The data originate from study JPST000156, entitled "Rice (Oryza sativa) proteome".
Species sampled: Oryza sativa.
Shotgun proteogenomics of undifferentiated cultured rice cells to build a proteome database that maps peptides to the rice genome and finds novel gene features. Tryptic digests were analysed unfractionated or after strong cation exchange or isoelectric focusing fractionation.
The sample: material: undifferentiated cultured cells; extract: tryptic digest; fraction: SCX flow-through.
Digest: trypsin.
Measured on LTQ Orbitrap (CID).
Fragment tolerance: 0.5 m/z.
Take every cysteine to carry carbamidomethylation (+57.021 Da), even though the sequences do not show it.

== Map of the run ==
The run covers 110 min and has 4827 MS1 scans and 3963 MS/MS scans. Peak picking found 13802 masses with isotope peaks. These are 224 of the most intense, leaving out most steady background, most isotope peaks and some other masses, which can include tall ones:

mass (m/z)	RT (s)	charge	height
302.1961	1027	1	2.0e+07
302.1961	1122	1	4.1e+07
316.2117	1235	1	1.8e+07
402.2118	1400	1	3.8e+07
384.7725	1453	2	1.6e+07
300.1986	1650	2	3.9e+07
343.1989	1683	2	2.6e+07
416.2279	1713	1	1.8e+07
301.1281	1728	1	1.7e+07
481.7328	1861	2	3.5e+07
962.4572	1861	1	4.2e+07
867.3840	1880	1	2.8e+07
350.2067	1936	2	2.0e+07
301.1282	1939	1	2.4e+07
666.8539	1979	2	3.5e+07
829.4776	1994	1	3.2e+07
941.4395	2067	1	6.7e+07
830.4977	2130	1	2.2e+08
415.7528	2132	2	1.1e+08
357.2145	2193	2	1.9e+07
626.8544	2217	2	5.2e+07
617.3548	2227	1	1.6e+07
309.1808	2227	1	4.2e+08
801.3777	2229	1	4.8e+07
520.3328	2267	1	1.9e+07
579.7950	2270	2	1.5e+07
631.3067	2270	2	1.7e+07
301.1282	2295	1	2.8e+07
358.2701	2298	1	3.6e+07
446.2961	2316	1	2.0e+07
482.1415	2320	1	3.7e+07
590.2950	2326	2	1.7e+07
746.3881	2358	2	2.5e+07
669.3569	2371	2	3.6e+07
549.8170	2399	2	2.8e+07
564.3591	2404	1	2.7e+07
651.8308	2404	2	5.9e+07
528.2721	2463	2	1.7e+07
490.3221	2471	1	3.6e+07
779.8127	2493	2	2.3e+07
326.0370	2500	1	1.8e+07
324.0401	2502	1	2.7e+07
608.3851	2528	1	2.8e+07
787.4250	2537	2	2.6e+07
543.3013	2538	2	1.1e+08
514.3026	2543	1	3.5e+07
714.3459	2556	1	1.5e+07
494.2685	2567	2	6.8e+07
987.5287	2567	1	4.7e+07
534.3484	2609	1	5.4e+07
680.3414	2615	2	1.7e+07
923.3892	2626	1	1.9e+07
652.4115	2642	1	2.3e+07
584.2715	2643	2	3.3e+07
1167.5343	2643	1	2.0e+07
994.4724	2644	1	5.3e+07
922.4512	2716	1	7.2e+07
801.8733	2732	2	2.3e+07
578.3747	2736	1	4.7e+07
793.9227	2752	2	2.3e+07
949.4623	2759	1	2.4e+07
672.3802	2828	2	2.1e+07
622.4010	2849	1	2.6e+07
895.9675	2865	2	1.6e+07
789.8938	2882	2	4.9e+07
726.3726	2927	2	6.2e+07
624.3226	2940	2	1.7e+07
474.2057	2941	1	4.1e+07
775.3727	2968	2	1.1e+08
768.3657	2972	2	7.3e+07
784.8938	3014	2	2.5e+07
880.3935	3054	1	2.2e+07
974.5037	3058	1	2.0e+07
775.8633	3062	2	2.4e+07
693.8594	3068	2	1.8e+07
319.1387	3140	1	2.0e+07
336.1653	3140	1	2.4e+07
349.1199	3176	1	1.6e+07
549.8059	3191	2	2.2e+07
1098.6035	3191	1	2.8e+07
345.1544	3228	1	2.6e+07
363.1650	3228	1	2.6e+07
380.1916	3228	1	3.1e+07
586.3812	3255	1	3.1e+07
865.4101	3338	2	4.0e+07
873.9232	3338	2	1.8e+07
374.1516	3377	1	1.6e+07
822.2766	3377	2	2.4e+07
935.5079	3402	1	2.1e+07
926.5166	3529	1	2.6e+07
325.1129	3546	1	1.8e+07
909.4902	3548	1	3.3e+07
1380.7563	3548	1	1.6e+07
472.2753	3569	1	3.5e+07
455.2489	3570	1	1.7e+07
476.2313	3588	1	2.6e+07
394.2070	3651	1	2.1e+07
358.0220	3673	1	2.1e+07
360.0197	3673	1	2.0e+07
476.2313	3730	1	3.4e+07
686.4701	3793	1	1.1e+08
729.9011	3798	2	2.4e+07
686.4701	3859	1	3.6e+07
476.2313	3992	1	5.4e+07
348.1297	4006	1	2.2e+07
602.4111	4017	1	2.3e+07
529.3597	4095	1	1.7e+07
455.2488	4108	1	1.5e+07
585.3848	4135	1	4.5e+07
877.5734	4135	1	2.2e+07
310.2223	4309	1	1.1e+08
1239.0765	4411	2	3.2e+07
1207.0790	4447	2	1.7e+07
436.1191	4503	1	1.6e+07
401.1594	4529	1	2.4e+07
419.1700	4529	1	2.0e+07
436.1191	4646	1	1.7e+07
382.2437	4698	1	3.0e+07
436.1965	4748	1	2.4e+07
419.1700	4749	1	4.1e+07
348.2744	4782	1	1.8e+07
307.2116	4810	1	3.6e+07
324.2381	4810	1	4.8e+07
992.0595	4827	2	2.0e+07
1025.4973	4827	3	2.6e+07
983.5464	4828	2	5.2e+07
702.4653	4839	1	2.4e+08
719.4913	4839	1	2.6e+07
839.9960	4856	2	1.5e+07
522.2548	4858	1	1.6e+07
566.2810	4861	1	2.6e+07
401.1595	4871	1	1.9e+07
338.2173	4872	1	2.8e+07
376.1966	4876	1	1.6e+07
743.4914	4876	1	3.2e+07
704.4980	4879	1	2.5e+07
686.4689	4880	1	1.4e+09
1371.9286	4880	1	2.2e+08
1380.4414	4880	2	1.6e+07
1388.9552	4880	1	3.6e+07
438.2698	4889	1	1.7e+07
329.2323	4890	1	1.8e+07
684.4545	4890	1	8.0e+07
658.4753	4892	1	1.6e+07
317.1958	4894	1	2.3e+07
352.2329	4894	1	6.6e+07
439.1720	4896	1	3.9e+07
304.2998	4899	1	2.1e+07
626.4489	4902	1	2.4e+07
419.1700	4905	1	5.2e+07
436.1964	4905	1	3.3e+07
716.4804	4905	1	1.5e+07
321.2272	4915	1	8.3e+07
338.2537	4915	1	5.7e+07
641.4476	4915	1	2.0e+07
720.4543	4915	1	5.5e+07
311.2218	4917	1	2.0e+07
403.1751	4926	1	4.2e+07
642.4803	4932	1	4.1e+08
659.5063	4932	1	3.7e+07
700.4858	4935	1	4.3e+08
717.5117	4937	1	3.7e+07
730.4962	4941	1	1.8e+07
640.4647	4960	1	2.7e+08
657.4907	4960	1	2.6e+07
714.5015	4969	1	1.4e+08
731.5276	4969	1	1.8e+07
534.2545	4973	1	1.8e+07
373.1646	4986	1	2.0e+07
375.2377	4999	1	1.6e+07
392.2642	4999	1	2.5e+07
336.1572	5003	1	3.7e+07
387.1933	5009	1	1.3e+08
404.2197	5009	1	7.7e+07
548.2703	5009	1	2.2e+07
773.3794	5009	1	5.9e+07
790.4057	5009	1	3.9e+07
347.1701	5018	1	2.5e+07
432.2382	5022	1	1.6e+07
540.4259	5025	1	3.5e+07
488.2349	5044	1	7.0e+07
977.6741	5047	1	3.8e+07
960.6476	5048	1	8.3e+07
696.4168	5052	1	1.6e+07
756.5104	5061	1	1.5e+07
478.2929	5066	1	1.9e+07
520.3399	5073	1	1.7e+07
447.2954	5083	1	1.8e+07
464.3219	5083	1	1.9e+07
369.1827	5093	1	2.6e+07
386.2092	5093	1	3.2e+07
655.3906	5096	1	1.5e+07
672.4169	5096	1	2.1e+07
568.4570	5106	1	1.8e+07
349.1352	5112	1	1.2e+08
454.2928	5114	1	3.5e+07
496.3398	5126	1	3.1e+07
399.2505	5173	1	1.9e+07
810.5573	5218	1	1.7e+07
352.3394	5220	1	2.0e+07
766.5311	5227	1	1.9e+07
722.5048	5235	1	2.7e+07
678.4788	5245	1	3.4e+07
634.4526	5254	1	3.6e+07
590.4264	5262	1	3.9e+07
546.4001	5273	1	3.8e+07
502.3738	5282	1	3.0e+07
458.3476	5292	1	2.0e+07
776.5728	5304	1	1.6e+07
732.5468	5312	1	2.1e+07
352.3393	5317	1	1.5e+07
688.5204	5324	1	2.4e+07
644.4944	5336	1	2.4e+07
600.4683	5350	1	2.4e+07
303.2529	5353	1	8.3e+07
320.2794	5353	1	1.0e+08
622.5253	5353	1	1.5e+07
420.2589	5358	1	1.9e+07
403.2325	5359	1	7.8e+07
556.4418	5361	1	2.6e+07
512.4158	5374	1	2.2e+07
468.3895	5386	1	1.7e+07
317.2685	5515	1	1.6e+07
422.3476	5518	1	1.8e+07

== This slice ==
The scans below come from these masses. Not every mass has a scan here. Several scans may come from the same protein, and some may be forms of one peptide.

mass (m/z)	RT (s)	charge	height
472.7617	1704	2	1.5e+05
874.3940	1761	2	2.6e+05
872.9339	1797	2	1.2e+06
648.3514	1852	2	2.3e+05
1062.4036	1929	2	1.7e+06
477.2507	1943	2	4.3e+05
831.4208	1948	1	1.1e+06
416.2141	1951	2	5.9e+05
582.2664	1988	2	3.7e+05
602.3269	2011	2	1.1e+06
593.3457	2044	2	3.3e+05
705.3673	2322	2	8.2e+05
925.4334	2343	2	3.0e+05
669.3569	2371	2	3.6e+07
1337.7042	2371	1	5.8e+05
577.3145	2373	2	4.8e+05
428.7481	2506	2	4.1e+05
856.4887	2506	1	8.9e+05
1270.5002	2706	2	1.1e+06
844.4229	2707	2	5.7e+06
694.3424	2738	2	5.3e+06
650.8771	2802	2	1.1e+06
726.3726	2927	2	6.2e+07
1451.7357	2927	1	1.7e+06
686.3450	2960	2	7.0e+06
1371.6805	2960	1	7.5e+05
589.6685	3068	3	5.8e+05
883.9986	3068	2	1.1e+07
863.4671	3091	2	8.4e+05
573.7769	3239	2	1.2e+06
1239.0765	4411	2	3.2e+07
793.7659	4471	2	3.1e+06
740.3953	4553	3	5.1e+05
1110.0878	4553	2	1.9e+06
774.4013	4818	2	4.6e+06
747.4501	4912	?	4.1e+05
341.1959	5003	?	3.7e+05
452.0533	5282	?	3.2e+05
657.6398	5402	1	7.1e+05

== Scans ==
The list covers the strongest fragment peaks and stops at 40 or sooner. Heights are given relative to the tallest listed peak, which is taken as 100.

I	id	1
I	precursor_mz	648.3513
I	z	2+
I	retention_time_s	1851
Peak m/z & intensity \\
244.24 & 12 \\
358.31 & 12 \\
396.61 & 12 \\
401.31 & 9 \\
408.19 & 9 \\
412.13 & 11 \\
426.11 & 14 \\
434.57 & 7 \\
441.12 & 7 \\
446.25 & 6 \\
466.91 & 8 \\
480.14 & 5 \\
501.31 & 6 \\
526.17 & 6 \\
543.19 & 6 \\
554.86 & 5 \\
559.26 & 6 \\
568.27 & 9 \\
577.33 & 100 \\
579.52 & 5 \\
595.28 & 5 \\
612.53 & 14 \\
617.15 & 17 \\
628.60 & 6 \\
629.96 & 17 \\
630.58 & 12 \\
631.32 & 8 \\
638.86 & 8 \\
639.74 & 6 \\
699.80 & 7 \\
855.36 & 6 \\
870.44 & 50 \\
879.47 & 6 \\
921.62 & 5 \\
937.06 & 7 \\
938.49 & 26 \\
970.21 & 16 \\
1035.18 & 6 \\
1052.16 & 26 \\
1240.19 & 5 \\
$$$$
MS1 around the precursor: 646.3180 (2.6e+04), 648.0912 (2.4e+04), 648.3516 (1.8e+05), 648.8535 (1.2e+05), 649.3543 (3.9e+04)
Fragment assignments: 577.33 (y11++); 870.44 (y8); 938.49 (b10); 426.11 (b5); 244.24 (y2); 358.31 (y3); 408.19 (b5-H2O); 921.62 (b10-NH3)
Call: AAPSVAVDNLNPK
Conf.: 90%

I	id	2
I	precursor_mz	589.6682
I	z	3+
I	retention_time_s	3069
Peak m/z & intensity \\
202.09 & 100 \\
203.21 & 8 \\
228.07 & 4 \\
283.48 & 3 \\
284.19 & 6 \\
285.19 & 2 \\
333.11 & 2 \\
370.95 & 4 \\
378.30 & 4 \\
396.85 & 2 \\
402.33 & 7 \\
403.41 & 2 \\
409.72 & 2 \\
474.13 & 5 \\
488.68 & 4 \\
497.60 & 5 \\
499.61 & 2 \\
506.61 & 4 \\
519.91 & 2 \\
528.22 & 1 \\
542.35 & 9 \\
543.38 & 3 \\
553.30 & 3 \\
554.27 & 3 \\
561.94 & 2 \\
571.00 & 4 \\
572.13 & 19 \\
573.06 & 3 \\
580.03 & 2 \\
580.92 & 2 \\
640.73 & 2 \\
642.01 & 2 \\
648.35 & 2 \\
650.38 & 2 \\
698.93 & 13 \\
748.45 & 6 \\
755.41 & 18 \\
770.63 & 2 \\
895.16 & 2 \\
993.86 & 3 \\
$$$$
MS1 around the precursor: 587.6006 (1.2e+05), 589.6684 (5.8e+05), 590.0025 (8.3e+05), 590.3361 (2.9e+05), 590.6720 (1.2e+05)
Fragment assignments: 755.41 (y7); 698.93 (y14++); 748.45 (y15++); 370.95 (b4)
Call: (ac)-AGTVTVPSASVPSTPLLK
Conf.: 90%

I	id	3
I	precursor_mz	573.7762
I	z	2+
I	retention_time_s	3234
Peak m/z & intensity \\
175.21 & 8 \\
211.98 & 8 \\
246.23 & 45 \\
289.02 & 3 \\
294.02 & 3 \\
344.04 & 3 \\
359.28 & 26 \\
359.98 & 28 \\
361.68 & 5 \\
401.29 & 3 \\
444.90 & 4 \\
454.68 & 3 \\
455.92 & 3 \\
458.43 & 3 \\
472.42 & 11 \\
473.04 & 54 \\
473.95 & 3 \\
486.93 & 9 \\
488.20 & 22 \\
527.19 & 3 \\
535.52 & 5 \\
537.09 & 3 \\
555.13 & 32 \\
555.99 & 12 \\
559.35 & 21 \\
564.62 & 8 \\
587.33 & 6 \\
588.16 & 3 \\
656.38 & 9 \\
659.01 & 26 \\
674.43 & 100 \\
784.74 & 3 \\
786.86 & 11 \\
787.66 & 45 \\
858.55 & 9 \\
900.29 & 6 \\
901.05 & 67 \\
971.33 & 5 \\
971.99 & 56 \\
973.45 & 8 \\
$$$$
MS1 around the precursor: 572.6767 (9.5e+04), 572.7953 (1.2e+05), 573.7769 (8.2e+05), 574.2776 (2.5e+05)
Fragment assignments: 674.43 (y6); 473.04 (b4); 787.66 (y7); 246.23 (y2); 359.98 (b3); 359.28 (y3); 488.20 (y4); 559.35 (y5); 858.55 (y8); 656.38 (y6-H2O); 175.21 (y1); 564.62 (p-H2O++); 973.45 (y9); 473.95 (b4 M+1); 289.02 (b2)
Call: (ac)-MDAIDAELAR
Conf.: 99%

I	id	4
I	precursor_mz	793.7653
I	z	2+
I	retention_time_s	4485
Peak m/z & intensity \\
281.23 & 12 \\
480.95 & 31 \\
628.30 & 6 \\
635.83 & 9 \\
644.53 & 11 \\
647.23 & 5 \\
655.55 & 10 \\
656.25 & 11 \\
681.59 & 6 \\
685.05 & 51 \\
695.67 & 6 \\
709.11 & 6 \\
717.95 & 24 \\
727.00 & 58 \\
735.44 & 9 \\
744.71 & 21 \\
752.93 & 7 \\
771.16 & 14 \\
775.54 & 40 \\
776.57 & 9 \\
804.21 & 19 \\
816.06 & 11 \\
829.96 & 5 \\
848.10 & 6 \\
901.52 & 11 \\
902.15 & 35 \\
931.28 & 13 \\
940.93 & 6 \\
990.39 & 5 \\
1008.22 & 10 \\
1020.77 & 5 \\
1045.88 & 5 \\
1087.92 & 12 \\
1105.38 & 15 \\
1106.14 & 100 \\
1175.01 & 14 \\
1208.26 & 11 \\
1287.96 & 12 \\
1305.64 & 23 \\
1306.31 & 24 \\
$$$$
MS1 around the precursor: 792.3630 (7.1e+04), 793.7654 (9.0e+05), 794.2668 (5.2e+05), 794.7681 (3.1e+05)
Fragment assignments: nothing assigned
Call: unassigned

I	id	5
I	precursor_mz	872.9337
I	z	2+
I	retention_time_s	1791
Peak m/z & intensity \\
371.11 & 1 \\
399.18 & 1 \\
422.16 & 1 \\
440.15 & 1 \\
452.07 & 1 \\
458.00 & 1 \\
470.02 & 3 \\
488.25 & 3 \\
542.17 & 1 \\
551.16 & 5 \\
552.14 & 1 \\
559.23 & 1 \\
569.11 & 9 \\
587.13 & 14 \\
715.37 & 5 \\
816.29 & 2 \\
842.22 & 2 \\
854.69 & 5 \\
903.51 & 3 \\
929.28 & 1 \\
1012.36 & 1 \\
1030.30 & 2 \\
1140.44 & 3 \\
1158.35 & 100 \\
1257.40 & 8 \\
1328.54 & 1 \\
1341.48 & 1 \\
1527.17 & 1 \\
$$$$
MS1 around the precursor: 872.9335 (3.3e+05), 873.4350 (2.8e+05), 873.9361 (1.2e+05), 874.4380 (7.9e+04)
Fragment assignments: 1158.35 (y12); 587.13 (b6); 569.11 (b6-H2O); 1257.40 (y13); 1140.44 (y12-H2O); 470.02 (b5-H2O); 816.29 (y8); 842.22 (b9); 1030.30 (b11); 1012.36 (b11-H2O); 929.28 (b10); 1341.48 (b14)
Call: VESTAVPSASTPDVADAK
Conf.: 90%

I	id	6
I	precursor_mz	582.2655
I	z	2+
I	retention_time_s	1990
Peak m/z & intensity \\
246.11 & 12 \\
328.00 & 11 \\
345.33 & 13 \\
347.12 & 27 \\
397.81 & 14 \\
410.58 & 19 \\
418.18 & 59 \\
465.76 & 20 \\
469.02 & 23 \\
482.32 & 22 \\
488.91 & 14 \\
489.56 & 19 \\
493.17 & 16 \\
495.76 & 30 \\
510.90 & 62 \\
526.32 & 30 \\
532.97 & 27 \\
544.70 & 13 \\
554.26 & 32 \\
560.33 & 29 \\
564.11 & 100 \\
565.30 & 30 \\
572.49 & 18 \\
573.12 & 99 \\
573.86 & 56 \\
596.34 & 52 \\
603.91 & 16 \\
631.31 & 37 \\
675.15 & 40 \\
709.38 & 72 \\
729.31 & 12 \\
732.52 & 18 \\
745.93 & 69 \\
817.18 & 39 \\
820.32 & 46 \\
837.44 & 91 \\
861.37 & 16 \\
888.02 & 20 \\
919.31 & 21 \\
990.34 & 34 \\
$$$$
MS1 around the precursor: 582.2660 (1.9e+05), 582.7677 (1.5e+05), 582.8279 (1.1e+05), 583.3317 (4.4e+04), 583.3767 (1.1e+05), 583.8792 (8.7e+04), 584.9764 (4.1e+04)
Fragment assignments: 573.12 (p-H2O++); 418.18 (y4); 675.15 (b6); 817.18 (b8); 631.31 (y7); 990.34 (y10); 495.76 (y10++); 560.33 (y6); 532.97 (b4); 347.12 (y3); 888.02 (b9); 732.52 (y8); 861.37 (y9); 603.91 (b5); 488.91 (y5)
Call: (ac)-MEETAAAAAEK
Conf.: 99%

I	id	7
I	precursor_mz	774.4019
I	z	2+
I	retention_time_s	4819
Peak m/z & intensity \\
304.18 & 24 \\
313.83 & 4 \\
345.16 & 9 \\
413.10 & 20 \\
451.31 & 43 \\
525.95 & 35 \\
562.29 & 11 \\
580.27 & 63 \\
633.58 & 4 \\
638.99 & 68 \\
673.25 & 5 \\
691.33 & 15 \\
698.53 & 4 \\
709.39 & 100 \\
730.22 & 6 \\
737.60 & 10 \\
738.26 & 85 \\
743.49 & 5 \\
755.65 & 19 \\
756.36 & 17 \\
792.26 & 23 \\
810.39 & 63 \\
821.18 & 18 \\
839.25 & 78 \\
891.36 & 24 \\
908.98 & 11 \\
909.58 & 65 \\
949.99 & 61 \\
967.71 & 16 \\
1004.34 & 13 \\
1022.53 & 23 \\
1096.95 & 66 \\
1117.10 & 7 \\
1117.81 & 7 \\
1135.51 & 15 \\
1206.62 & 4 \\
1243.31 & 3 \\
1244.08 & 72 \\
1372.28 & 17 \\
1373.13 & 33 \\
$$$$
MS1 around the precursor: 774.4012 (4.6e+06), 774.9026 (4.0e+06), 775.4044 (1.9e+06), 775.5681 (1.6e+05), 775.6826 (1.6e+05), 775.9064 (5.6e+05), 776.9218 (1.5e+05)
Fragment assignments: 709.39 (y5); 738.26 (b7); 839.25 (b8); 909.58 (y7); 580.27 (y4); 810.39 (y6); 451.31 (y3); 304.18 (y2); 891.36 (y7-H2O); 1022.53 (y8); 792.26 (y6-H2O); 413.10 (b4); 691.33 (y5-H2O); 1135.51 (y9); 562.29 (y4-H2O); 1117.81 (y9-H2O); 1206.62 (y10)
Call: (ac)-ADIALLVTEEFER
Conf.: 99%

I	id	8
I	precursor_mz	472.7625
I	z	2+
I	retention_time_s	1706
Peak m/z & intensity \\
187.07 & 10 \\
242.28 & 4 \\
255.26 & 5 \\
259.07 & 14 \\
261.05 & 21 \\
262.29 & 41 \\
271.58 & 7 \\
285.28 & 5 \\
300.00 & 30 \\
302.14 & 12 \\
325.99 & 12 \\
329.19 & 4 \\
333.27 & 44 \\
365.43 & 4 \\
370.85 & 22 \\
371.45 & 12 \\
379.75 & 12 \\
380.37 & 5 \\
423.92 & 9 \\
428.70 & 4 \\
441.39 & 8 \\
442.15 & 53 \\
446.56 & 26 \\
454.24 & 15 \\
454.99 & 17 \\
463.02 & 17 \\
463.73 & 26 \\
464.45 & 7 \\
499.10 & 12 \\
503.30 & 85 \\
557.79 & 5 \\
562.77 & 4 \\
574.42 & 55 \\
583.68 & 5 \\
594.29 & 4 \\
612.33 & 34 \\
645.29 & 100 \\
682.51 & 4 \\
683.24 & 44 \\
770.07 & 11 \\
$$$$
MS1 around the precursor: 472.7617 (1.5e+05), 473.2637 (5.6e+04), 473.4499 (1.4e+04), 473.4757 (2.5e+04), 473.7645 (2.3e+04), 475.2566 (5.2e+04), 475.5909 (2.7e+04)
Fragment assignments: 645.29 (y7); 503.30 (y5); 574.42 (y6); 442.15 (b5); 683.24 (b8); 333.27 (y3); 262.29 (y2); 612.33 (b7); 300.00 (b3); 463.73 (p-H2O++); 370.85 (y8-H2O++ or b4); 379.75 (y8++); 499.10 (b6); 187.07 (b2); 594.29 (b7-H2O)
Call: DAIAAGIASR
Conf.: 99%

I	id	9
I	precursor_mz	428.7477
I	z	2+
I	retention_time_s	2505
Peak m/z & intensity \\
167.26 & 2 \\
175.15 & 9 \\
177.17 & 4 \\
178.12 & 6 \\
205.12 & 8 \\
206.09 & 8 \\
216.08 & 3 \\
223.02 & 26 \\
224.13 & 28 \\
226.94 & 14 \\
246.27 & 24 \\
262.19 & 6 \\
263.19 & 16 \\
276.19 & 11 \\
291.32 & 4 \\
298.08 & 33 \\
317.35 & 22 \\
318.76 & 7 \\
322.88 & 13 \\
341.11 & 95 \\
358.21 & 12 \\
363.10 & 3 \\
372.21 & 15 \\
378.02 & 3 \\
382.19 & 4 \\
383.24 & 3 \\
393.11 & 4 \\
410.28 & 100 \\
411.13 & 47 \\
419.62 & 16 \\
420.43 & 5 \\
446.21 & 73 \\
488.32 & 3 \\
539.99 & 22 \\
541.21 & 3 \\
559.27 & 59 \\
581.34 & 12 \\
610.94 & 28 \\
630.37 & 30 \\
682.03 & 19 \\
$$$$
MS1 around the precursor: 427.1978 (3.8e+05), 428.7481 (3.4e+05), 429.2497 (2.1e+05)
Fragment assignments: 446.21 (y4); 559.27 (y5); 298.08 (b3); 630.37 (y6); 246.27 (y2); 317.35 (y3); 539.99 (b5); 419.62 (p-H2O++); 372.21 (y7++); 226.94 (b2); 175.15 (y1); 393.11 (b4-H2O)
Call: (ac)-ALALEAAR
Conf.: 99%

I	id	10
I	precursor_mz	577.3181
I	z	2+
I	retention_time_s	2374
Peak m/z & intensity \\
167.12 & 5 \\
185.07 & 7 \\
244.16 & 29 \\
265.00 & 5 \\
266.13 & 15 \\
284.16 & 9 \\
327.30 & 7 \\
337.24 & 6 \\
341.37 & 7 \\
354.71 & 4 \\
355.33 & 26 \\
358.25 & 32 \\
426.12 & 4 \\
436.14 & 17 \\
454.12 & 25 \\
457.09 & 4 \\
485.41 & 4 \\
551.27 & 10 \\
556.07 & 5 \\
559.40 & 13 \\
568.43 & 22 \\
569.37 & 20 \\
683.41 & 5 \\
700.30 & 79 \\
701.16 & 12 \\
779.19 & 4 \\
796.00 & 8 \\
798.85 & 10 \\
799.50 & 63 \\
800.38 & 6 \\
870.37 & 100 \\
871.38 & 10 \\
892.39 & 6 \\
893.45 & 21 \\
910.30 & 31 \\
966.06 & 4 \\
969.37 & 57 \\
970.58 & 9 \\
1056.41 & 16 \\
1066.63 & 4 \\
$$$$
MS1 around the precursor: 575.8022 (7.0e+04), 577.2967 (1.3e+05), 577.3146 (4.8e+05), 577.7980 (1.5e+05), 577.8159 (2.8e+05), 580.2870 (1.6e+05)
Compared with scan 1, this peptide measures about 142.07 Da lighter. Recurring here: scan 1's y2, y3 and y8. Moved by the same mass: scan 1's b5 to 284.16 (b3 here).
Fragment assignments: 870.37 (y8); 700.30 (y6); 799.50 (y7); 969.37 (y9); 358.25 (y3); 910.30 (b9); 244.16 (y2); 355.33 (b4); 454.12 (b5); 568.43 (p-H2O++); 893.45 (b9-NH3); 436.14 (b5-H2O or y8++); 1056.41 (y10); 266.13 (b3-H2O); 701.16 (y6 M+1); 551.27 (b6-H2O); 871.38 (y8 M+1); 284.16 (b3); 185.07 (b2); 327.30 (a4); 337.24 (b4-H2O); 892.39 (b9-H2O); 800.38 (y7 M+1); 167.12 (b2-H2O); 485.41 (y9++); 779.19 (b8-NH3)
Call: PSVAVDNLNPK
Conf.: 90%

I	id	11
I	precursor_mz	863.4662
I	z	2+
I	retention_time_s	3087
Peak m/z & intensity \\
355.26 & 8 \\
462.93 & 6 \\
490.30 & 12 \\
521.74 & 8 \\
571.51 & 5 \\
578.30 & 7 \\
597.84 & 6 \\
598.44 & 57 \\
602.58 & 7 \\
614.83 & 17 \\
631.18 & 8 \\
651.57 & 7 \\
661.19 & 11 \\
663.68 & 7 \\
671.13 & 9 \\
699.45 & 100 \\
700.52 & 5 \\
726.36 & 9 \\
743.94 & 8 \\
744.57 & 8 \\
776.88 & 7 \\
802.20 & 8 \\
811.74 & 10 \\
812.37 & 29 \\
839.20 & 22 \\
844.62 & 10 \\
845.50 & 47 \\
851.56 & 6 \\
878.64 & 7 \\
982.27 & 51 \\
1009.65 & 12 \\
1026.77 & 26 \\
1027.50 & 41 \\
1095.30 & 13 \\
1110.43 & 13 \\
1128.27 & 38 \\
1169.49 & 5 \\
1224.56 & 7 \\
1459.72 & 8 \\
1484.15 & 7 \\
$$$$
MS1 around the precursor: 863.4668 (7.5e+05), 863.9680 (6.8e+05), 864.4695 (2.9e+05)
Fragment assignments: 699.45 (y7); 598.44 (y6); 982.27 (y10); 1027.50 (b10); 1128.27 (b11); 812.37 (y8); 839.20 (b8-H2O); 1110.43 (b11-H2O); 1095.30 (y11); 726.36 (b7-H2O); 631.18 (b6); 1224.56 (y12); 851.56 (y9-H2O); 700.52 (y7 M+1)
Call: TGEDVEILGLTPSGPLK
Conf.: 90%

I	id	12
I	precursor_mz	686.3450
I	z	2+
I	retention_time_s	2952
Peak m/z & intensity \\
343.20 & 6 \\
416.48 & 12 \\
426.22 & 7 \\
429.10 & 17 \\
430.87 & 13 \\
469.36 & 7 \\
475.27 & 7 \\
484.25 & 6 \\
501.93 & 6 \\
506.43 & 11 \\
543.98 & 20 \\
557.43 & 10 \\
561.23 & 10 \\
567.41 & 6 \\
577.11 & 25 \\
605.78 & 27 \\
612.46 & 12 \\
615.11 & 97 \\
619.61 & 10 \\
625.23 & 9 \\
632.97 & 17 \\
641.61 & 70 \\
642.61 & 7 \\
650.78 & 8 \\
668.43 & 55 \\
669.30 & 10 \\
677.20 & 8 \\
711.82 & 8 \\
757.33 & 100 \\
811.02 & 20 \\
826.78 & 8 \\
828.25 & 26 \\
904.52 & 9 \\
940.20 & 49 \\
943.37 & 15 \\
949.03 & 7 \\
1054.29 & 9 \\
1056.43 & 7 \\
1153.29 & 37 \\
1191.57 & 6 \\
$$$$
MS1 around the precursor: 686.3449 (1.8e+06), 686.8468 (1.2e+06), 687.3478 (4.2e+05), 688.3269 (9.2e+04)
Fragment assignments: 757.33 (y7); 615.11 (b6); 940.20 (b9); 1153.29 (b11); 828.25 (y8); 811.02 (b8 or y8-NH3); 543.98 (b5 or y5-NH3); 429.10 (b4); 943.37 (y9); 561.23 (y5); 1054.29 (b10); 677.20 (p-H2O++); 1056.43 (y10)
Call: ALMIDAPVENVEA
Conf.: 99%

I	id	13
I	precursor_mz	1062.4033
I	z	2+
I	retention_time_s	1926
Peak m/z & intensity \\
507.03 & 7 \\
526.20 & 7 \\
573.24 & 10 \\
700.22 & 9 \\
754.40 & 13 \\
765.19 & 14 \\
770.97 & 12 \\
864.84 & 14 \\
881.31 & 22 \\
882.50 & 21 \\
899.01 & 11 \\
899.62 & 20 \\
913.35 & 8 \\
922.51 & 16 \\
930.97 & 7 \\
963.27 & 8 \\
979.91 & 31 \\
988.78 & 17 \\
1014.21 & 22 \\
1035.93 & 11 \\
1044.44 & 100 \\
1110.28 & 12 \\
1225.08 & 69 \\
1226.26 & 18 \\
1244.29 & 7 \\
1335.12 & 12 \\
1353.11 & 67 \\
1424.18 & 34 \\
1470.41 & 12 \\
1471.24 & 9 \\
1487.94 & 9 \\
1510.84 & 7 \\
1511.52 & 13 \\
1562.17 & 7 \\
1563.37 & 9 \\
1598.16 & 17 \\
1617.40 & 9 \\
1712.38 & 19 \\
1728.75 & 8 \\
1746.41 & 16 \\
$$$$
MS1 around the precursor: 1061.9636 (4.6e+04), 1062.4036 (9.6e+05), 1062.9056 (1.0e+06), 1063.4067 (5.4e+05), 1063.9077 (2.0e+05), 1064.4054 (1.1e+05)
Fragment assignments: 1225.08 (y10); 1353.11 (y12); 1424.18 (y13); 1014.21 (b11); 881.31 (b10-H2O); 1712.38 (y16); 1598.16 (y15); 1746.41 (b17); 765.19 (y6); 1511.52 (y14); 1335.12 (y12-H2O); 1470.41 (b15-H2O); 1110.28 (y9); 770.97 (b8); 899.01 (b10); 1471.24 (b15-H2O M+1); 700.22 (b7); 1617.40 (b16); 1244.29 (b13); 507.03 (y4); 526.20 (b5)
Call: LNALNSSAGADDDDEEEDDE
Conf.: 99%

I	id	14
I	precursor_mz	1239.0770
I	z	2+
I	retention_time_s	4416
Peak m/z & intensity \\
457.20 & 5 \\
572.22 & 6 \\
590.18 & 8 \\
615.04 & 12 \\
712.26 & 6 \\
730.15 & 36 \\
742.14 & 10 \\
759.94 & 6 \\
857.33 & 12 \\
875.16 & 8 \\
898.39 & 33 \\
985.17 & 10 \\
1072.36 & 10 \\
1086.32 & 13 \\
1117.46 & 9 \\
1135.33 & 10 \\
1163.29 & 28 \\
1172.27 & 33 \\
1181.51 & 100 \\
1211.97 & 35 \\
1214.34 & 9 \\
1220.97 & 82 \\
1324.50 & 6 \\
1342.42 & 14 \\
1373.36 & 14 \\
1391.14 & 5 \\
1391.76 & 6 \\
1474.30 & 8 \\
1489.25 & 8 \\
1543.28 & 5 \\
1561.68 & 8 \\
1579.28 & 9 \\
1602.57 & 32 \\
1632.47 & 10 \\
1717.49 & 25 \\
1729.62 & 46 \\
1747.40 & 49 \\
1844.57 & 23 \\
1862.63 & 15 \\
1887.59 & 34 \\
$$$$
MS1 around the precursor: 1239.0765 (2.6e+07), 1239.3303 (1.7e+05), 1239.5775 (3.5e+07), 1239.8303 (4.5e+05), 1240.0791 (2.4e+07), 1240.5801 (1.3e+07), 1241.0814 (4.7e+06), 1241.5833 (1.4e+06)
Fragment assignments: nothing assigned
Call: no reliable match

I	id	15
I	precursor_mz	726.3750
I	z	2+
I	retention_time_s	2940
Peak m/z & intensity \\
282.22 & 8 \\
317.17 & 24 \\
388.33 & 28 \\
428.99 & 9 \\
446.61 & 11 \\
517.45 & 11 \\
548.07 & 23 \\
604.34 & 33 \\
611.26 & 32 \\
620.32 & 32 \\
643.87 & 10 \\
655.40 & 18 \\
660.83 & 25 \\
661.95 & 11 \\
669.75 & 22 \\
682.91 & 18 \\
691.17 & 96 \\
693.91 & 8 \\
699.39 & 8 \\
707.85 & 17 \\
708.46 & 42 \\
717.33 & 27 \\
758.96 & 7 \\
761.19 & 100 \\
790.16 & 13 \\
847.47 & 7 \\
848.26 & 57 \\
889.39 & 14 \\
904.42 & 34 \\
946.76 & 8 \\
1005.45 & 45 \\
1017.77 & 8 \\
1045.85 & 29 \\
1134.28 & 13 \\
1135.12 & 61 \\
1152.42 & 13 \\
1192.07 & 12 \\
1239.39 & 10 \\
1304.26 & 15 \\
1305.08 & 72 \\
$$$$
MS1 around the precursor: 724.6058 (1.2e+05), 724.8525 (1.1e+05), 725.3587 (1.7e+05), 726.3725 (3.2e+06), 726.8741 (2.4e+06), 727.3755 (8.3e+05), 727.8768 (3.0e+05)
Fragment assignments: 761.19 (b7); 691.17 (y7); 848.26 (b8); 1005.45 (y10); 904.42 (y9); 604.34 (y6); 620.32 (y12++); 388.33 (y4); 717.33 (p-H2O++); 660.83 (y13-H2O++); 317.17 (y3); 548.07 (b5); 669.75 (y13++); 1152.42 (y11); 790.16 (y8); 1239.39 (y12); 428.99 (b4-H2O)
Call: (ac)-AVSFTNVSSEAGLK
Conf.: 99%

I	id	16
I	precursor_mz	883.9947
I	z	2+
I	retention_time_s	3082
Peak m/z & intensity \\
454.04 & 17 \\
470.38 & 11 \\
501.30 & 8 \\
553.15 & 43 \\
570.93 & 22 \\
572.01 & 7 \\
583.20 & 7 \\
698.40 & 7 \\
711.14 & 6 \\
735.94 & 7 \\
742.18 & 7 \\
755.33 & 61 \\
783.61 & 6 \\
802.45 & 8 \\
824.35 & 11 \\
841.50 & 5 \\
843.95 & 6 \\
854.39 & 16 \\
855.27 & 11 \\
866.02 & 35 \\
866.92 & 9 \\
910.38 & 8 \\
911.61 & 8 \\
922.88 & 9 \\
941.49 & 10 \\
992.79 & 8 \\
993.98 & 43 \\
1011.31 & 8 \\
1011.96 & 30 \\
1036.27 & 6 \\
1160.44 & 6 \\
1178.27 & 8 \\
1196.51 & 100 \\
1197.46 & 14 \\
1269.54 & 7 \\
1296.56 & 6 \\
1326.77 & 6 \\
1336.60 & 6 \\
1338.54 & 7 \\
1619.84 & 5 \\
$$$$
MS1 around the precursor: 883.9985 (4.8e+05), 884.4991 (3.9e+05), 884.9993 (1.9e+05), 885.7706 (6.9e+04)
Fragment assignments: 1196.51 (y12 or b13); 755.33 (y7 or b8); 553.15 (b6-H2O); 570.93 (b6 or y5); 454.04 (b5-H2O); 854.39 (y8); 855.27 (y8 M+1); 470.38 (y4); 941.49 (y9); 1269.54 (a14)
Call: (ac)-AGTVTVPSASVPSTPLLK
Conf.: 90%

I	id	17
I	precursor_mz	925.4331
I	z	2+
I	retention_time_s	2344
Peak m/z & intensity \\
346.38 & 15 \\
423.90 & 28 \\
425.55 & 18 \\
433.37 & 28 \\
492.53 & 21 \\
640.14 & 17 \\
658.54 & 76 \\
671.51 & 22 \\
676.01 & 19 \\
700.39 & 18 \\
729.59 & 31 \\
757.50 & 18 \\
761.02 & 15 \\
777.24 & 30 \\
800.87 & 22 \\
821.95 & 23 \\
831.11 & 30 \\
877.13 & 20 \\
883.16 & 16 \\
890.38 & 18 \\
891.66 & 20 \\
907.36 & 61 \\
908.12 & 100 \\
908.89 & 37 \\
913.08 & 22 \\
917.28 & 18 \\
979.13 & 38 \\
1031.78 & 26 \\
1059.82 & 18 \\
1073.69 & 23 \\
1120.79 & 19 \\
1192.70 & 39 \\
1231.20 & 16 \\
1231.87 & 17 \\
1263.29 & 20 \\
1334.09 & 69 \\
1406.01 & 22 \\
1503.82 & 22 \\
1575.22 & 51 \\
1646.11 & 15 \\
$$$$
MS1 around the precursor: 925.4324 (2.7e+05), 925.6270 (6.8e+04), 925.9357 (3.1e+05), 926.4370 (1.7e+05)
Fragment assignments: 658.54 (y8); 1192.70 (b13); 729.59 (y9); 831.11 (y20++); 777.24 (b8); 433.37 (b4); 1073.69 (y13); 757.50 (y19-H2O++); 1231.87 (y15); 346.38 (y4)
Call: (ac)-M(ox)EGGGEGTTTAAAAAAVAAGK
Conf.: 99%

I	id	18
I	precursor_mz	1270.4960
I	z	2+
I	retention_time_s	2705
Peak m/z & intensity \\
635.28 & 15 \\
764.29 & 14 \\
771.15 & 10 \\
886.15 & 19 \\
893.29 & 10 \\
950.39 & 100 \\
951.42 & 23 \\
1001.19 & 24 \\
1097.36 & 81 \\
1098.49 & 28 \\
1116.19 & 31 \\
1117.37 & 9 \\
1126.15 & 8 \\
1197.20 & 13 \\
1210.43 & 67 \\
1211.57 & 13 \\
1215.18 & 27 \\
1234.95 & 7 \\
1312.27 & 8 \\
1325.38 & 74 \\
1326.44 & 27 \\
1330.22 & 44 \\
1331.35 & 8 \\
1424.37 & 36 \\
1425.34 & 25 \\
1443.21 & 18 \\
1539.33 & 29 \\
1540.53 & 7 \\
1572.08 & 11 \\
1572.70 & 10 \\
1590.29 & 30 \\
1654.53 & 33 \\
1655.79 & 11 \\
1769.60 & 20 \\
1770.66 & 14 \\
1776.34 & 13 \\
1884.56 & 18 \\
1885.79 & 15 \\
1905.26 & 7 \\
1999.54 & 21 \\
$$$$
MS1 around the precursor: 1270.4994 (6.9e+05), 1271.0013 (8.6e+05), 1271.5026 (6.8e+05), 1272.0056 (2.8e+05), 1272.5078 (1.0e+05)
Fragment assignments: 950.39 (y8); 1097.36 (y9); 1325.38 (y11); 1210.43 (y10); 1330.22 (b13); 1424.37 (y12); 1654.53 (y14); 1116.19 (b11); 1590.29 (b15); 1539.33 (y13); 1098.49 (y9 M+1); 1326.44 (y11 M+1); 1215.18 (b12); 1001.19 (b10); 951.42 (y8 M+1); 1999.54 (y17); 1769.60 (y15); 886.15 (b9); 1443.21 (b14); 1884.56 (y16); 635.28 (y5); 1770.66 (y15 M+1); 764.29 (y6); 1776.34 (b17); 1197.20 (b12-H2O); 1211.57 (y10 M+1); 771.15 (b8); 893.29 (y7); 1117.37 (b11 M+1); 1312.27 (b13-H2O); 1331.35 (b13 M+1); 1234.95 (y22++); 1540.53 (y13 M+1); 1905.26 (b18)
Call: APAADDDDDDDVDLFGEETEEEK
Conf.: 99%

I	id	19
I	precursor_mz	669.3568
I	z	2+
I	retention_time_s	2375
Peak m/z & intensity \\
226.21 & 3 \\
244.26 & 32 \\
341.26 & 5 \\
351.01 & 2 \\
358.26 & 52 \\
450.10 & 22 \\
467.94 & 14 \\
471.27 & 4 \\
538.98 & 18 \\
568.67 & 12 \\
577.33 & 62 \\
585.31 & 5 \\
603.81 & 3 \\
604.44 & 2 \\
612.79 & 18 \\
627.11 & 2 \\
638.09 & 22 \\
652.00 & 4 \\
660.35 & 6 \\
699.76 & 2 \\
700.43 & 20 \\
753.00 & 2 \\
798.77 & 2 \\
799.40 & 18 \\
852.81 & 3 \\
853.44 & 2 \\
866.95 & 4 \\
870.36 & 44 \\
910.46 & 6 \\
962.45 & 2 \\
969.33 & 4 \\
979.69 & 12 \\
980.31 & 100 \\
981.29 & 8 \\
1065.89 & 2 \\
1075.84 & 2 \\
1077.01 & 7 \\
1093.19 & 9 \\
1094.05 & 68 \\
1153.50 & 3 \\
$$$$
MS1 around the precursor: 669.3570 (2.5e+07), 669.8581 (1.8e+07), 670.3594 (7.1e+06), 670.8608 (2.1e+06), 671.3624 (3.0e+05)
Against scan 1, this peptide measures about 42.01 Da heavier. The peaks in common include that scan's y2, y3, y8 and y11++. Shifted by that mass: that scan's b5 to 467.94, b10 to 980.31.
Fragment assignments: 980.31 (b10); 577.33 (y11++); 358.26 (y3); 870.36 (y8); 244.26 (y2); 638.09 (b7); 450.10 (b5-H2O); 700.43 (y6); 612.79 (y12++); 799.40 (y7); 538.98 (b6); 467.94 (b5); 568.67 (y11-H2O++ or y11-NH3++); 981.29 (b10 M+1); 660.35 (p-H2O++); 585.31 (y5); 969.33 (y9); 471.27 (y4); 1153.50 (y11); 603.81 (y12-H2O++); 226.21 (y2-H2O); 351.01 (b4-H2O); 962.45 (b10-H2O)
Call: (ac)-AAPSVAVDNLNPK
Conf.: 99%

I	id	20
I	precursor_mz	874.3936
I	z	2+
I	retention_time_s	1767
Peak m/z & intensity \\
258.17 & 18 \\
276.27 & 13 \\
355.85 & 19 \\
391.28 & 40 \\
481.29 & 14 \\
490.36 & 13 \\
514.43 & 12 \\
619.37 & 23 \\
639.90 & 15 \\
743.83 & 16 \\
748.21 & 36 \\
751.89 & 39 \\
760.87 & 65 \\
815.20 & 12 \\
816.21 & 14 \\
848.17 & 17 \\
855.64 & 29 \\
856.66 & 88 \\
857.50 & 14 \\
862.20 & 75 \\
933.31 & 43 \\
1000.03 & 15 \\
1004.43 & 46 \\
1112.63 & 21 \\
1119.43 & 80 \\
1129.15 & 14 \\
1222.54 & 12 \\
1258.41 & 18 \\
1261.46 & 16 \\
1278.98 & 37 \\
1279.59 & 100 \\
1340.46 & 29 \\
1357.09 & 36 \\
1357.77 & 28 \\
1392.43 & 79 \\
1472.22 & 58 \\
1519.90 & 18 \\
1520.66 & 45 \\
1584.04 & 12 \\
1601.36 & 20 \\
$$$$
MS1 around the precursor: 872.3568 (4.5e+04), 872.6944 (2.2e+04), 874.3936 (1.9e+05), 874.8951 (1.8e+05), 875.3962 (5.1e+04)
Fragment assignments: 1279.59 (y11); 1119.43 (y10); 1392.43 (y12); 862.20 (y7); 760.87 (y13++); 1004.43 (y9); 1520.66 (y13); 933.31 (y8); 391.28 (y3); 751.89 (y13-H2O++); 748.21 (y6); 1340.46 (b12-NH3); 619.37 (y5); 1601.36 (b14); 355.85 (b3); 1258.41 (b11); 258.17 (y2-H2O); 1261.46 (y11-H2O); 1129.15 (b10); 276.27 (y2); 490.36 (y4); 815.20 (b7)
Call: VQQLCDAANEEVDEK
Conf.: 99%

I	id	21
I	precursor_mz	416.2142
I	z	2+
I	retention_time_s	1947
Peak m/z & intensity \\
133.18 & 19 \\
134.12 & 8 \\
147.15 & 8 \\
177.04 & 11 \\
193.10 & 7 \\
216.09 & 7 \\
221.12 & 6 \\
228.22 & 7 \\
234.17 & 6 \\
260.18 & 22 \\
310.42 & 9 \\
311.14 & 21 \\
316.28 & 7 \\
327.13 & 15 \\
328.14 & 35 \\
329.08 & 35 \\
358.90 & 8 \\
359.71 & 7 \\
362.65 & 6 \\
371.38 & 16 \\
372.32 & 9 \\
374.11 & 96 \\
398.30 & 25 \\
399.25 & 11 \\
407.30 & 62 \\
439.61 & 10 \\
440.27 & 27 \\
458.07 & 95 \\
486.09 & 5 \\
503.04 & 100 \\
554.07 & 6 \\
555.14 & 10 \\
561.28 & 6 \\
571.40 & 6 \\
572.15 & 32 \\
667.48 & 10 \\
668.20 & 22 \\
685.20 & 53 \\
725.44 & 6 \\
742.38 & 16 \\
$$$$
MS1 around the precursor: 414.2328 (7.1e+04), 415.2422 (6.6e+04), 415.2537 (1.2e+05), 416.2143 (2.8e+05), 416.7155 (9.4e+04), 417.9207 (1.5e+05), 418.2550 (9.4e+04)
Fragment assignments: 503.04 (y5); 374.11 (y4); 458.07 (b5); 407.30 (p-H2O++); 685.20 (b7); 329.08 (b4); 572.15 (b6); 440.27 (b5-H2O); 260.18 (y3); 668.20 (b7-NH3); 311.14 (b4-H2O); 742.38 (b8); 555.14 (b6-NH3); 147.15 (y2); 216.09 (b3); 554.07 (b6-H2O); 725.44 (b8-NH3); 486.09 (y5-NH3)
Call: GASIENIGA
Conf.: 99%

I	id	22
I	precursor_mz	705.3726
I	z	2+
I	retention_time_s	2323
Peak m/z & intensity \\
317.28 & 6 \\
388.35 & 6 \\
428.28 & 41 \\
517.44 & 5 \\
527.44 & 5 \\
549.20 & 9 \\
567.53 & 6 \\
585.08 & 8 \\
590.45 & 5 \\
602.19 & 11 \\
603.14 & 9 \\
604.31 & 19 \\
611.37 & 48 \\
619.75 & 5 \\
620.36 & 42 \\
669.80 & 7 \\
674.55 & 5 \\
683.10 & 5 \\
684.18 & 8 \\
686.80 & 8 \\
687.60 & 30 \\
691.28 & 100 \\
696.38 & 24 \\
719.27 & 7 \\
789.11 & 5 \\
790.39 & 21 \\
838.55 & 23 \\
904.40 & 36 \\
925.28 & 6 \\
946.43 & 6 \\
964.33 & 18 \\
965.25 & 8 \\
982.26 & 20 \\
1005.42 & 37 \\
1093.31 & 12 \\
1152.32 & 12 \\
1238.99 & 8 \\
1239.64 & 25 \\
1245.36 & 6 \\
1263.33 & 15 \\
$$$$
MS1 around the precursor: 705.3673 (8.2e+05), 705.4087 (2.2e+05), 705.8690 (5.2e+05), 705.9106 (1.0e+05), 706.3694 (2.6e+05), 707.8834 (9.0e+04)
Relative to scan 15, the neutral mass is about 42.00 Da lighter. Recurring here: scan 15's y6, y7, y8, y9, y10, y11, y12 and y13++. Moved by the same mass: that scan's b7 to 719.27.
Fragment assignments: 691.28 (y7); 611.37 (y12-H2O++); 620.36 (b6 or y12++); 1005.42 (y10); 904.40 (y9); 1239.64 (y12); 696.38 (p-H2O++); 790.39 (y8); 604.31 (y6); 1263.33 (b13); 1152.32 (y11); 1093.31 (b11); 602.19 (b6-H2O); 719.27 (b7); 669.80 (y13++); 388.35 (y4); 317.28 (y3); 1245.36 (b13-H2O); 517.44 (y5); 789.11 (b8-NH3)
Call: AVSFTNVSSEAGLK
Conf.: 90%

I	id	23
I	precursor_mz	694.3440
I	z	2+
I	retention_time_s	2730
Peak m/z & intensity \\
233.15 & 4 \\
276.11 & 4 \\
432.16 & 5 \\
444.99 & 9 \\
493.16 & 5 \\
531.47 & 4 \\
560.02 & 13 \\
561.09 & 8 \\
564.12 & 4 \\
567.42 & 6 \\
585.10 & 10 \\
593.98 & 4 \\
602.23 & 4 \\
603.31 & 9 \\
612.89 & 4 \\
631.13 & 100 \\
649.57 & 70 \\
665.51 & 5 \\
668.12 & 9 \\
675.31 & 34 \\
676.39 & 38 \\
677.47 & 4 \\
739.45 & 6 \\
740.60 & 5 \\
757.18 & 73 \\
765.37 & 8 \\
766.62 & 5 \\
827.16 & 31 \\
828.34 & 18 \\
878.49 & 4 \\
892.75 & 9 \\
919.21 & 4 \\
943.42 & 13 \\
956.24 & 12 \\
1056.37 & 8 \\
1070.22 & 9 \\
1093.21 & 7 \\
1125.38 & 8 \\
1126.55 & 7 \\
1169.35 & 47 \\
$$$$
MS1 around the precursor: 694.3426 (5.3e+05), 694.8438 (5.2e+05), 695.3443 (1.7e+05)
Against scan 12, the neutral mass is about 16.00 Da heavier. Shared peaks include that scan's y5, y7, y9 and y10. Shifted by that mass: scan 12's b4 to 444.99, b6 to 631.13, b9 to 956.24, b10 to 1070.22, b11 to 1169.35.
Fragment assignments: 631.13 (b6); 757.18 (y7); 1169.35 (b11); 827.16 (b8); 560.02 (b5); 943.42 (y9); 956.24 (b9); 444.99 (b4); 1070.22 (b10); 561.09 (y5); 1056.37 (y10); 432.16 (y4)
Call: ALM(ox)IDAPVENVEA
Conf.: 99%

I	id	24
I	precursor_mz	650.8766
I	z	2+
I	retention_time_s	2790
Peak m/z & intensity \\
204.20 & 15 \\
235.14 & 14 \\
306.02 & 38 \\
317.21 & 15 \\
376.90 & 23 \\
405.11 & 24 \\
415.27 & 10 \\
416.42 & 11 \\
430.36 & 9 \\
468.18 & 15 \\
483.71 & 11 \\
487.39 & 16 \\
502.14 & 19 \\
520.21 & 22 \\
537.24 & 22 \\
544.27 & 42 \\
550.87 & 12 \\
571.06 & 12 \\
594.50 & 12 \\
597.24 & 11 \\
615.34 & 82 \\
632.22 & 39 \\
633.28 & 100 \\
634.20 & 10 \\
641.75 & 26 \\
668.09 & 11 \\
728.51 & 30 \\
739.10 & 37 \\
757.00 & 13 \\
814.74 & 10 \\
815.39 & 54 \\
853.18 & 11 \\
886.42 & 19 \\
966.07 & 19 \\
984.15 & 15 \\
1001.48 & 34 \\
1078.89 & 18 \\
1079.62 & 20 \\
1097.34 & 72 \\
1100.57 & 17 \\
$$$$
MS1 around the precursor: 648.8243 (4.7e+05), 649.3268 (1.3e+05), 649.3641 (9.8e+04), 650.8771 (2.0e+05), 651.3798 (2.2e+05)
Fragment assignments: 615.34 (y7); 815.39 (y9); 544.27 (y6); 1001.48 (y11); 728.51 (y8); 641.75 (p-H2O++); 1079.62 (b12-H2O); 886.42 (y10); 1100.57 (y12); 487.39 (y5); 317.21 (y3); 468.18 (b5-H2O); 204.20 (y2); 550.87 (y12++); 594.50 (y13++); 415.27 (b4); 430.36 (y4)
Call: ISVDASLAGGIIGK
Conf.: 99%

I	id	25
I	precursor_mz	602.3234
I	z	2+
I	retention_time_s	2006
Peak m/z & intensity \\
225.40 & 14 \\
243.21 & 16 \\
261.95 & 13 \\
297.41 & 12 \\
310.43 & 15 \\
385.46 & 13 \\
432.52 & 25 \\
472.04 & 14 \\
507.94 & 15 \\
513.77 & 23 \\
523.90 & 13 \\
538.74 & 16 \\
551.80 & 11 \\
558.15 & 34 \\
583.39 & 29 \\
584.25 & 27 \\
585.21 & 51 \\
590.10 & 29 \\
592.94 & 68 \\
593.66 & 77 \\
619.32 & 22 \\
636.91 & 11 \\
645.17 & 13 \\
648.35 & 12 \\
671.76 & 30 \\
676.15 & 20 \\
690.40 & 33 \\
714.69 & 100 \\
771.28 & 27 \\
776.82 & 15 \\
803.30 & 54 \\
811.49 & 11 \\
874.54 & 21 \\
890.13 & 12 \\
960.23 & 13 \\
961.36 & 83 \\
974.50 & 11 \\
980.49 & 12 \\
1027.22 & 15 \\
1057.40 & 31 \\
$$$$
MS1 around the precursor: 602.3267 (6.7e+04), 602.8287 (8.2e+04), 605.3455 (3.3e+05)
Fragment assignments: 961.36 (y9); 593.66 (p-H2O++); 803.30 (y7); 585.21 (b6); 690.40 (y6); 1057.40 (b10); 619.32 (y5); 874.54 (y8); 243.21 (b2); 310.43 (y5++)
Call: LESALAETEIK
Conf.: 90%

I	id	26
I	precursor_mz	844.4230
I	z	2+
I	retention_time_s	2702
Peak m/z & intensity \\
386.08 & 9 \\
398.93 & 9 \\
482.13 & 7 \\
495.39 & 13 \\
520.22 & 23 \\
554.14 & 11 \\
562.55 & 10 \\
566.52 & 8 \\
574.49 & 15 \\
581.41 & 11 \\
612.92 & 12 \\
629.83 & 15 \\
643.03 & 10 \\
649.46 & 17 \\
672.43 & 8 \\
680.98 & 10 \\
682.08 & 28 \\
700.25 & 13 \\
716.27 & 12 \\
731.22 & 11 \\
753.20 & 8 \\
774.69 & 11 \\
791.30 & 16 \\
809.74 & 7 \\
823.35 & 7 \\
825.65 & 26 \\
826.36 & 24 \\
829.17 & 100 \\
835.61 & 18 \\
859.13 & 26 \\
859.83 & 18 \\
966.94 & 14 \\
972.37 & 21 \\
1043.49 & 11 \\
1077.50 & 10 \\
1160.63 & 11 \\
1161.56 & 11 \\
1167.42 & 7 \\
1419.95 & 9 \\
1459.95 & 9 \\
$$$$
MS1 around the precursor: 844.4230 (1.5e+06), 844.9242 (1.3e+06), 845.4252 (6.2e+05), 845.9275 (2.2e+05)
Fragment assignments: 829.17 (b8); 972.37 (y9); 835.61 (p-H2O++); 649.46 (y6); 716.27 (b7); 1043.49 (y10); 1167.42 (b11)
Call: EAEVESALPLQTSVSQ
Conf.: 90%

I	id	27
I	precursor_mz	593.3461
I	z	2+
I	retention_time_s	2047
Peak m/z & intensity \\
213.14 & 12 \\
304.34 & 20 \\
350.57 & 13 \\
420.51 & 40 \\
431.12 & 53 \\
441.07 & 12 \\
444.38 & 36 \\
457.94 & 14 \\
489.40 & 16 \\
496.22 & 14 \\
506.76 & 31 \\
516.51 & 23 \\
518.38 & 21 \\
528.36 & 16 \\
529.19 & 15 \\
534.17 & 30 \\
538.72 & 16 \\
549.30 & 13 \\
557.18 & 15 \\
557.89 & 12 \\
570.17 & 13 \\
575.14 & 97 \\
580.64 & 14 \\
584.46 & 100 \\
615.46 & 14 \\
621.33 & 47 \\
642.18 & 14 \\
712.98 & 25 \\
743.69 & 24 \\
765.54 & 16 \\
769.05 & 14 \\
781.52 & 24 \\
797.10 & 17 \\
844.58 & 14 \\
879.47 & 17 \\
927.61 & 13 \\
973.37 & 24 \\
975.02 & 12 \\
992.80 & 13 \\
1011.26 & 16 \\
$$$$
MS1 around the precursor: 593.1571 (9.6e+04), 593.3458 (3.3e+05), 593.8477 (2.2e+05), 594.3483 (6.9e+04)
Fragment assignments: 584.46 (p-H2O++); 743.69 (y6); 516.51 (y4); 304.34 (y2); 615.46 (y5); 844.58 (y7); 213.14 (b2)
Call: VIETQVVLER
Conf.: 99%

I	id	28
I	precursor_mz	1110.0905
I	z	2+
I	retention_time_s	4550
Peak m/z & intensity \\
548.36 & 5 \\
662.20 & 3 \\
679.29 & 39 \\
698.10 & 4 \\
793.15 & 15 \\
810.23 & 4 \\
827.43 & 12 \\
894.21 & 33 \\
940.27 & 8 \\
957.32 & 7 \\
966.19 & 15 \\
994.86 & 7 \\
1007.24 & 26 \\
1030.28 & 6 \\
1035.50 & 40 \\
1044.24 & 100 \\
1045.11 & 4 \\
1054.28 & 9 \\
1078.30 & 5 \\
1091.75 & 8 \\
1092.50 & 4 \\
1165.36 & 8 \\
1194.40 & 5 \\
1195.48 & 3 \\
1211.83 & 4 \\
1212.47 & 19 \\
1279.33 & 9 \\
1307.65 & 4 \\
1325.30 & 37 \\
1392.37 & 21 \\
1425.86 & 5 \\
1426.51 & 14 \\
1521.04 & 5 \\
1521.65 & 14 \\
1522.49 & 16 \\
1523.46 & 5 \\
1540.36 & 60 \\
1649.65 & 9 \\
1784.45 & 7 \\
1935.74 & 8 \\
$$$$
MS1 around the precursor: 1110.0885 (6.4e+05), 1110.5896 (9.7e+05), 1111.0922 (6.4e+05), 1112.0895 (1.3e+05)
Fragment assignments: 1540.36 (b16); 679.29 (y6); 1325.30 (b14); 894.21 (y8); 1007.24 (y9); 1392.37 (y13); 1212.47 (b13); 1522.49 (b16-H2O); 793.15 (y7); 1426.51 (b15); 1521.65 (y14); 827.43 (b9); 1279.33 (y12); 1649.65 (y16); 1054.28 (b11); 1935.74 (y19); 1165.36 (y11); 940.27 (b10); 1784.45 (b18); 1194.40 (b13-H2O); 1078.30 (y10); 698.10 (b8); 1307.65 (b14-H2O); 810.23 (b9-NH3); 662.20 (y6-NH3)
Call: AVLNTAGAELNSAITNPFFGVL
Conf.: 99%

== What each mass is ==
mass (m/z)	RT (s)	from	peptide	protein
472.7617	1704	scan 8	DAIAAGIASR	Alanine aminotransferase 2 (Q94HC5)
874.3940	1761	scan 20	VQQLCDAANEEVDEK	Malonyl CoA-acyl carrier protein transacylase containing protein, expressed (Q10MS3)
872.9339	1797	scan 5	VESTAVPSASTPDVADAK	Os07g0614500
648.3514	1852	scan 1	AAPSVAVDNLNPK	Alanine aminotransferase 2 (Q94HC5)
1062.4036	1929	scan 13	LNALNSSAGADDDDEEEDDE	RPL5A (or a close relative)
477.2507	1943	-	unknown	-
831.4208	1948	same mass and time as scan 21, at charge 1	GASIENIGA	Malonyl CoA-acyl carrier protein transacylase containing protein, expressed (Q10MS3)
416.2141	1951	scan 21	GASIENIGA	Malonyl CoA-acyl carrier protein transacylase containing protein, expressed (Q10MS3)
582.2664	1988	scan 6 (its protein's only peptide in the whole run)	(ac)-MEETAAAAAEK	Os06g0703800 protein (B9FQS5) (rests on one peptide)
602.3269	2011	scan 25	LESALAETEIK	Malonyl CoA-acyl carrier protein transacylase containing protein, expressed (Q10MS3)
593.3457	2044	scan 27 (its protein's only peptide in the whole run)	VIETQVVLER	Glycine-rich RNA-binding protein-like (B9FVX1) (rests on one peptide)
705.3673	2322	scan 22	AVSFTNVSSEAGLK	Os07g0614500
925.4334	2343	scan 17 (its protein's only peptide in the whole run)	(ac)-M(ox)EGGGEGTTTAAAAAAVAAGK	peptidylprolyl isomerase (B9F341) (rests on one peptide)
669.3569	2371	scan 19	(ac)-AAPSVAVDNLNPK	Alanine aminotransferase 2 (Q94HC5)
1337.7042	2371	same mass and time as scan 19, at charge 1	(ac)-AAPSVAVDNLNPK	Alanine aminotransferase 2 (Q94HC5)
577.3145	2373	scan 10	PSVAVDNLNPK	Alanine aminotransferase 2 (Q94HC5)
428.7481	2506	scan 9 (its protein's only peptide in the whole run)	(ac)-ALALEAAR	CPR1 (rests on one peptide)
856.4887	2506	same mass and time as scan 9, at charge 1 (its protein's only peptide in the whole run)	(ac)-ALALEAAR	CPR1 (rests on one peptide)
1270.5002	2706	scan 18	APAADDDDDDDVDLFGEETEEEK	Os07g0614500
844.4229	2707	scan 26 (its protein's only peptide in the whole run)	EAEVESALPLQTSVSQ	Os08g0204632 protein (A0A0P0XCU0) (rests on one peptide)
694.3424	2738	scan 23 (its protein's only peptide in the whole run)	ALM(ox)IDAPVENVEA	S5 DRBM domain-containing protein (B9F6V9) (rests on one peptide)
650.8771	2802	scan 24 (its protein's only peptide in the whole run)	ISVDASLAGGIIGK	Os04g0665700 (or a close relative) (rests on one peptide)
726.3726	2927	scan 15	(ac)-AVSFTNVSSEAGLK	Os07g0614500
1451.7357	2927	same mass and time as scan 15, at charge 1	(ac)-AVSFTNVSSEAGLK	Os07g0614500
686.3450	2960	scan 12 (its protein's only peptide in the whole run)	ALMIDAPVENVEA	S5 DRBM domain-containing protein (B9F6V9) (rests on one peptide)
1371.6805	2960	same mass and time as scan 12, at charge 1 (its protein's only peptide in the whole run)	ALMIDAPVENVEA	S5 DRBM domain-containing protein (B9F6V9) (rests on one peptide)
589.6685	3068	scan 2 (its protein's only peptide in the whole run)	(ac)-AGTVTVPSASVPSTPLLK	UAM1 (rests on one peptide)
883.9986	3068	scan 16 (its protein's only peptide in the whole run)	(ac)-AGTVTVPSASVPSTPLLK	UAM1 (rests on one peptide)
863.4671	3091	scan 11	TGEDVEILGLTPSGPLK	Elongation factor Tu (A3APT4)
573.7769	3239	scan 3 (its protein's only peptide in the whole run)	(ac)-MDAIDAELAR	TOG domain-containing protein (B9F2N8) (rests on one peptide)
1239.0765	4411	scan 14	unknown	-
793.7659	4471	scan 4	unknown	-
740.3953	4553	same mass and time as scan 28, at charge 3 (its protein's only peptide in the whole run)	AVLNTAGAELNSAITNPFFGVL	Os02g0504500 protein (A3A769) (rests on one peptide)
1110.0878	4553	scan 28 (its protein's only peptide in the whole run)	AVLNTAGAELNSAITNPFFGVL	Os02g0504500 protein (A3A769) (rests on one peptide)
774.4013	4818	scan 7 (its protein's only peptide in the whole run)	(ac)-ADIALLVTEEFER	Os03g0172100 protein (A0A8J8Y4G6) (rests on one peptide)
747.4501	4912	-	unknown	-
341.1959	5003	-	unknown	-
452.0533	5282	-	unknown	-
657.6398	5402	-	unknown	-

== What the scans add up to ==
- Scans 1, 8, 10 and 19: 3 peptides of Alanine aminotransferase 2 (OSJNBb0061I18.10, Q94HC5). These scans cover residues 2-14 and 125-134 of its 484 residues.
- Scans 5, 15, 18 and 22: 3 peptides of Elongation factor 1-delta 1 (Os07g0614500, Q40680). These scans cover residues 2-15 and 79-119 of its 229 residues.
- Scans 20, 21 and 25: 3 peptides of Malonyl CoA-acyl carrier protein transacylase containing protein, expressed (LOC_Os03g18590, Q10MS3). These scans cover residues 227-241, 300-310 and 379-387 of its 387 residues.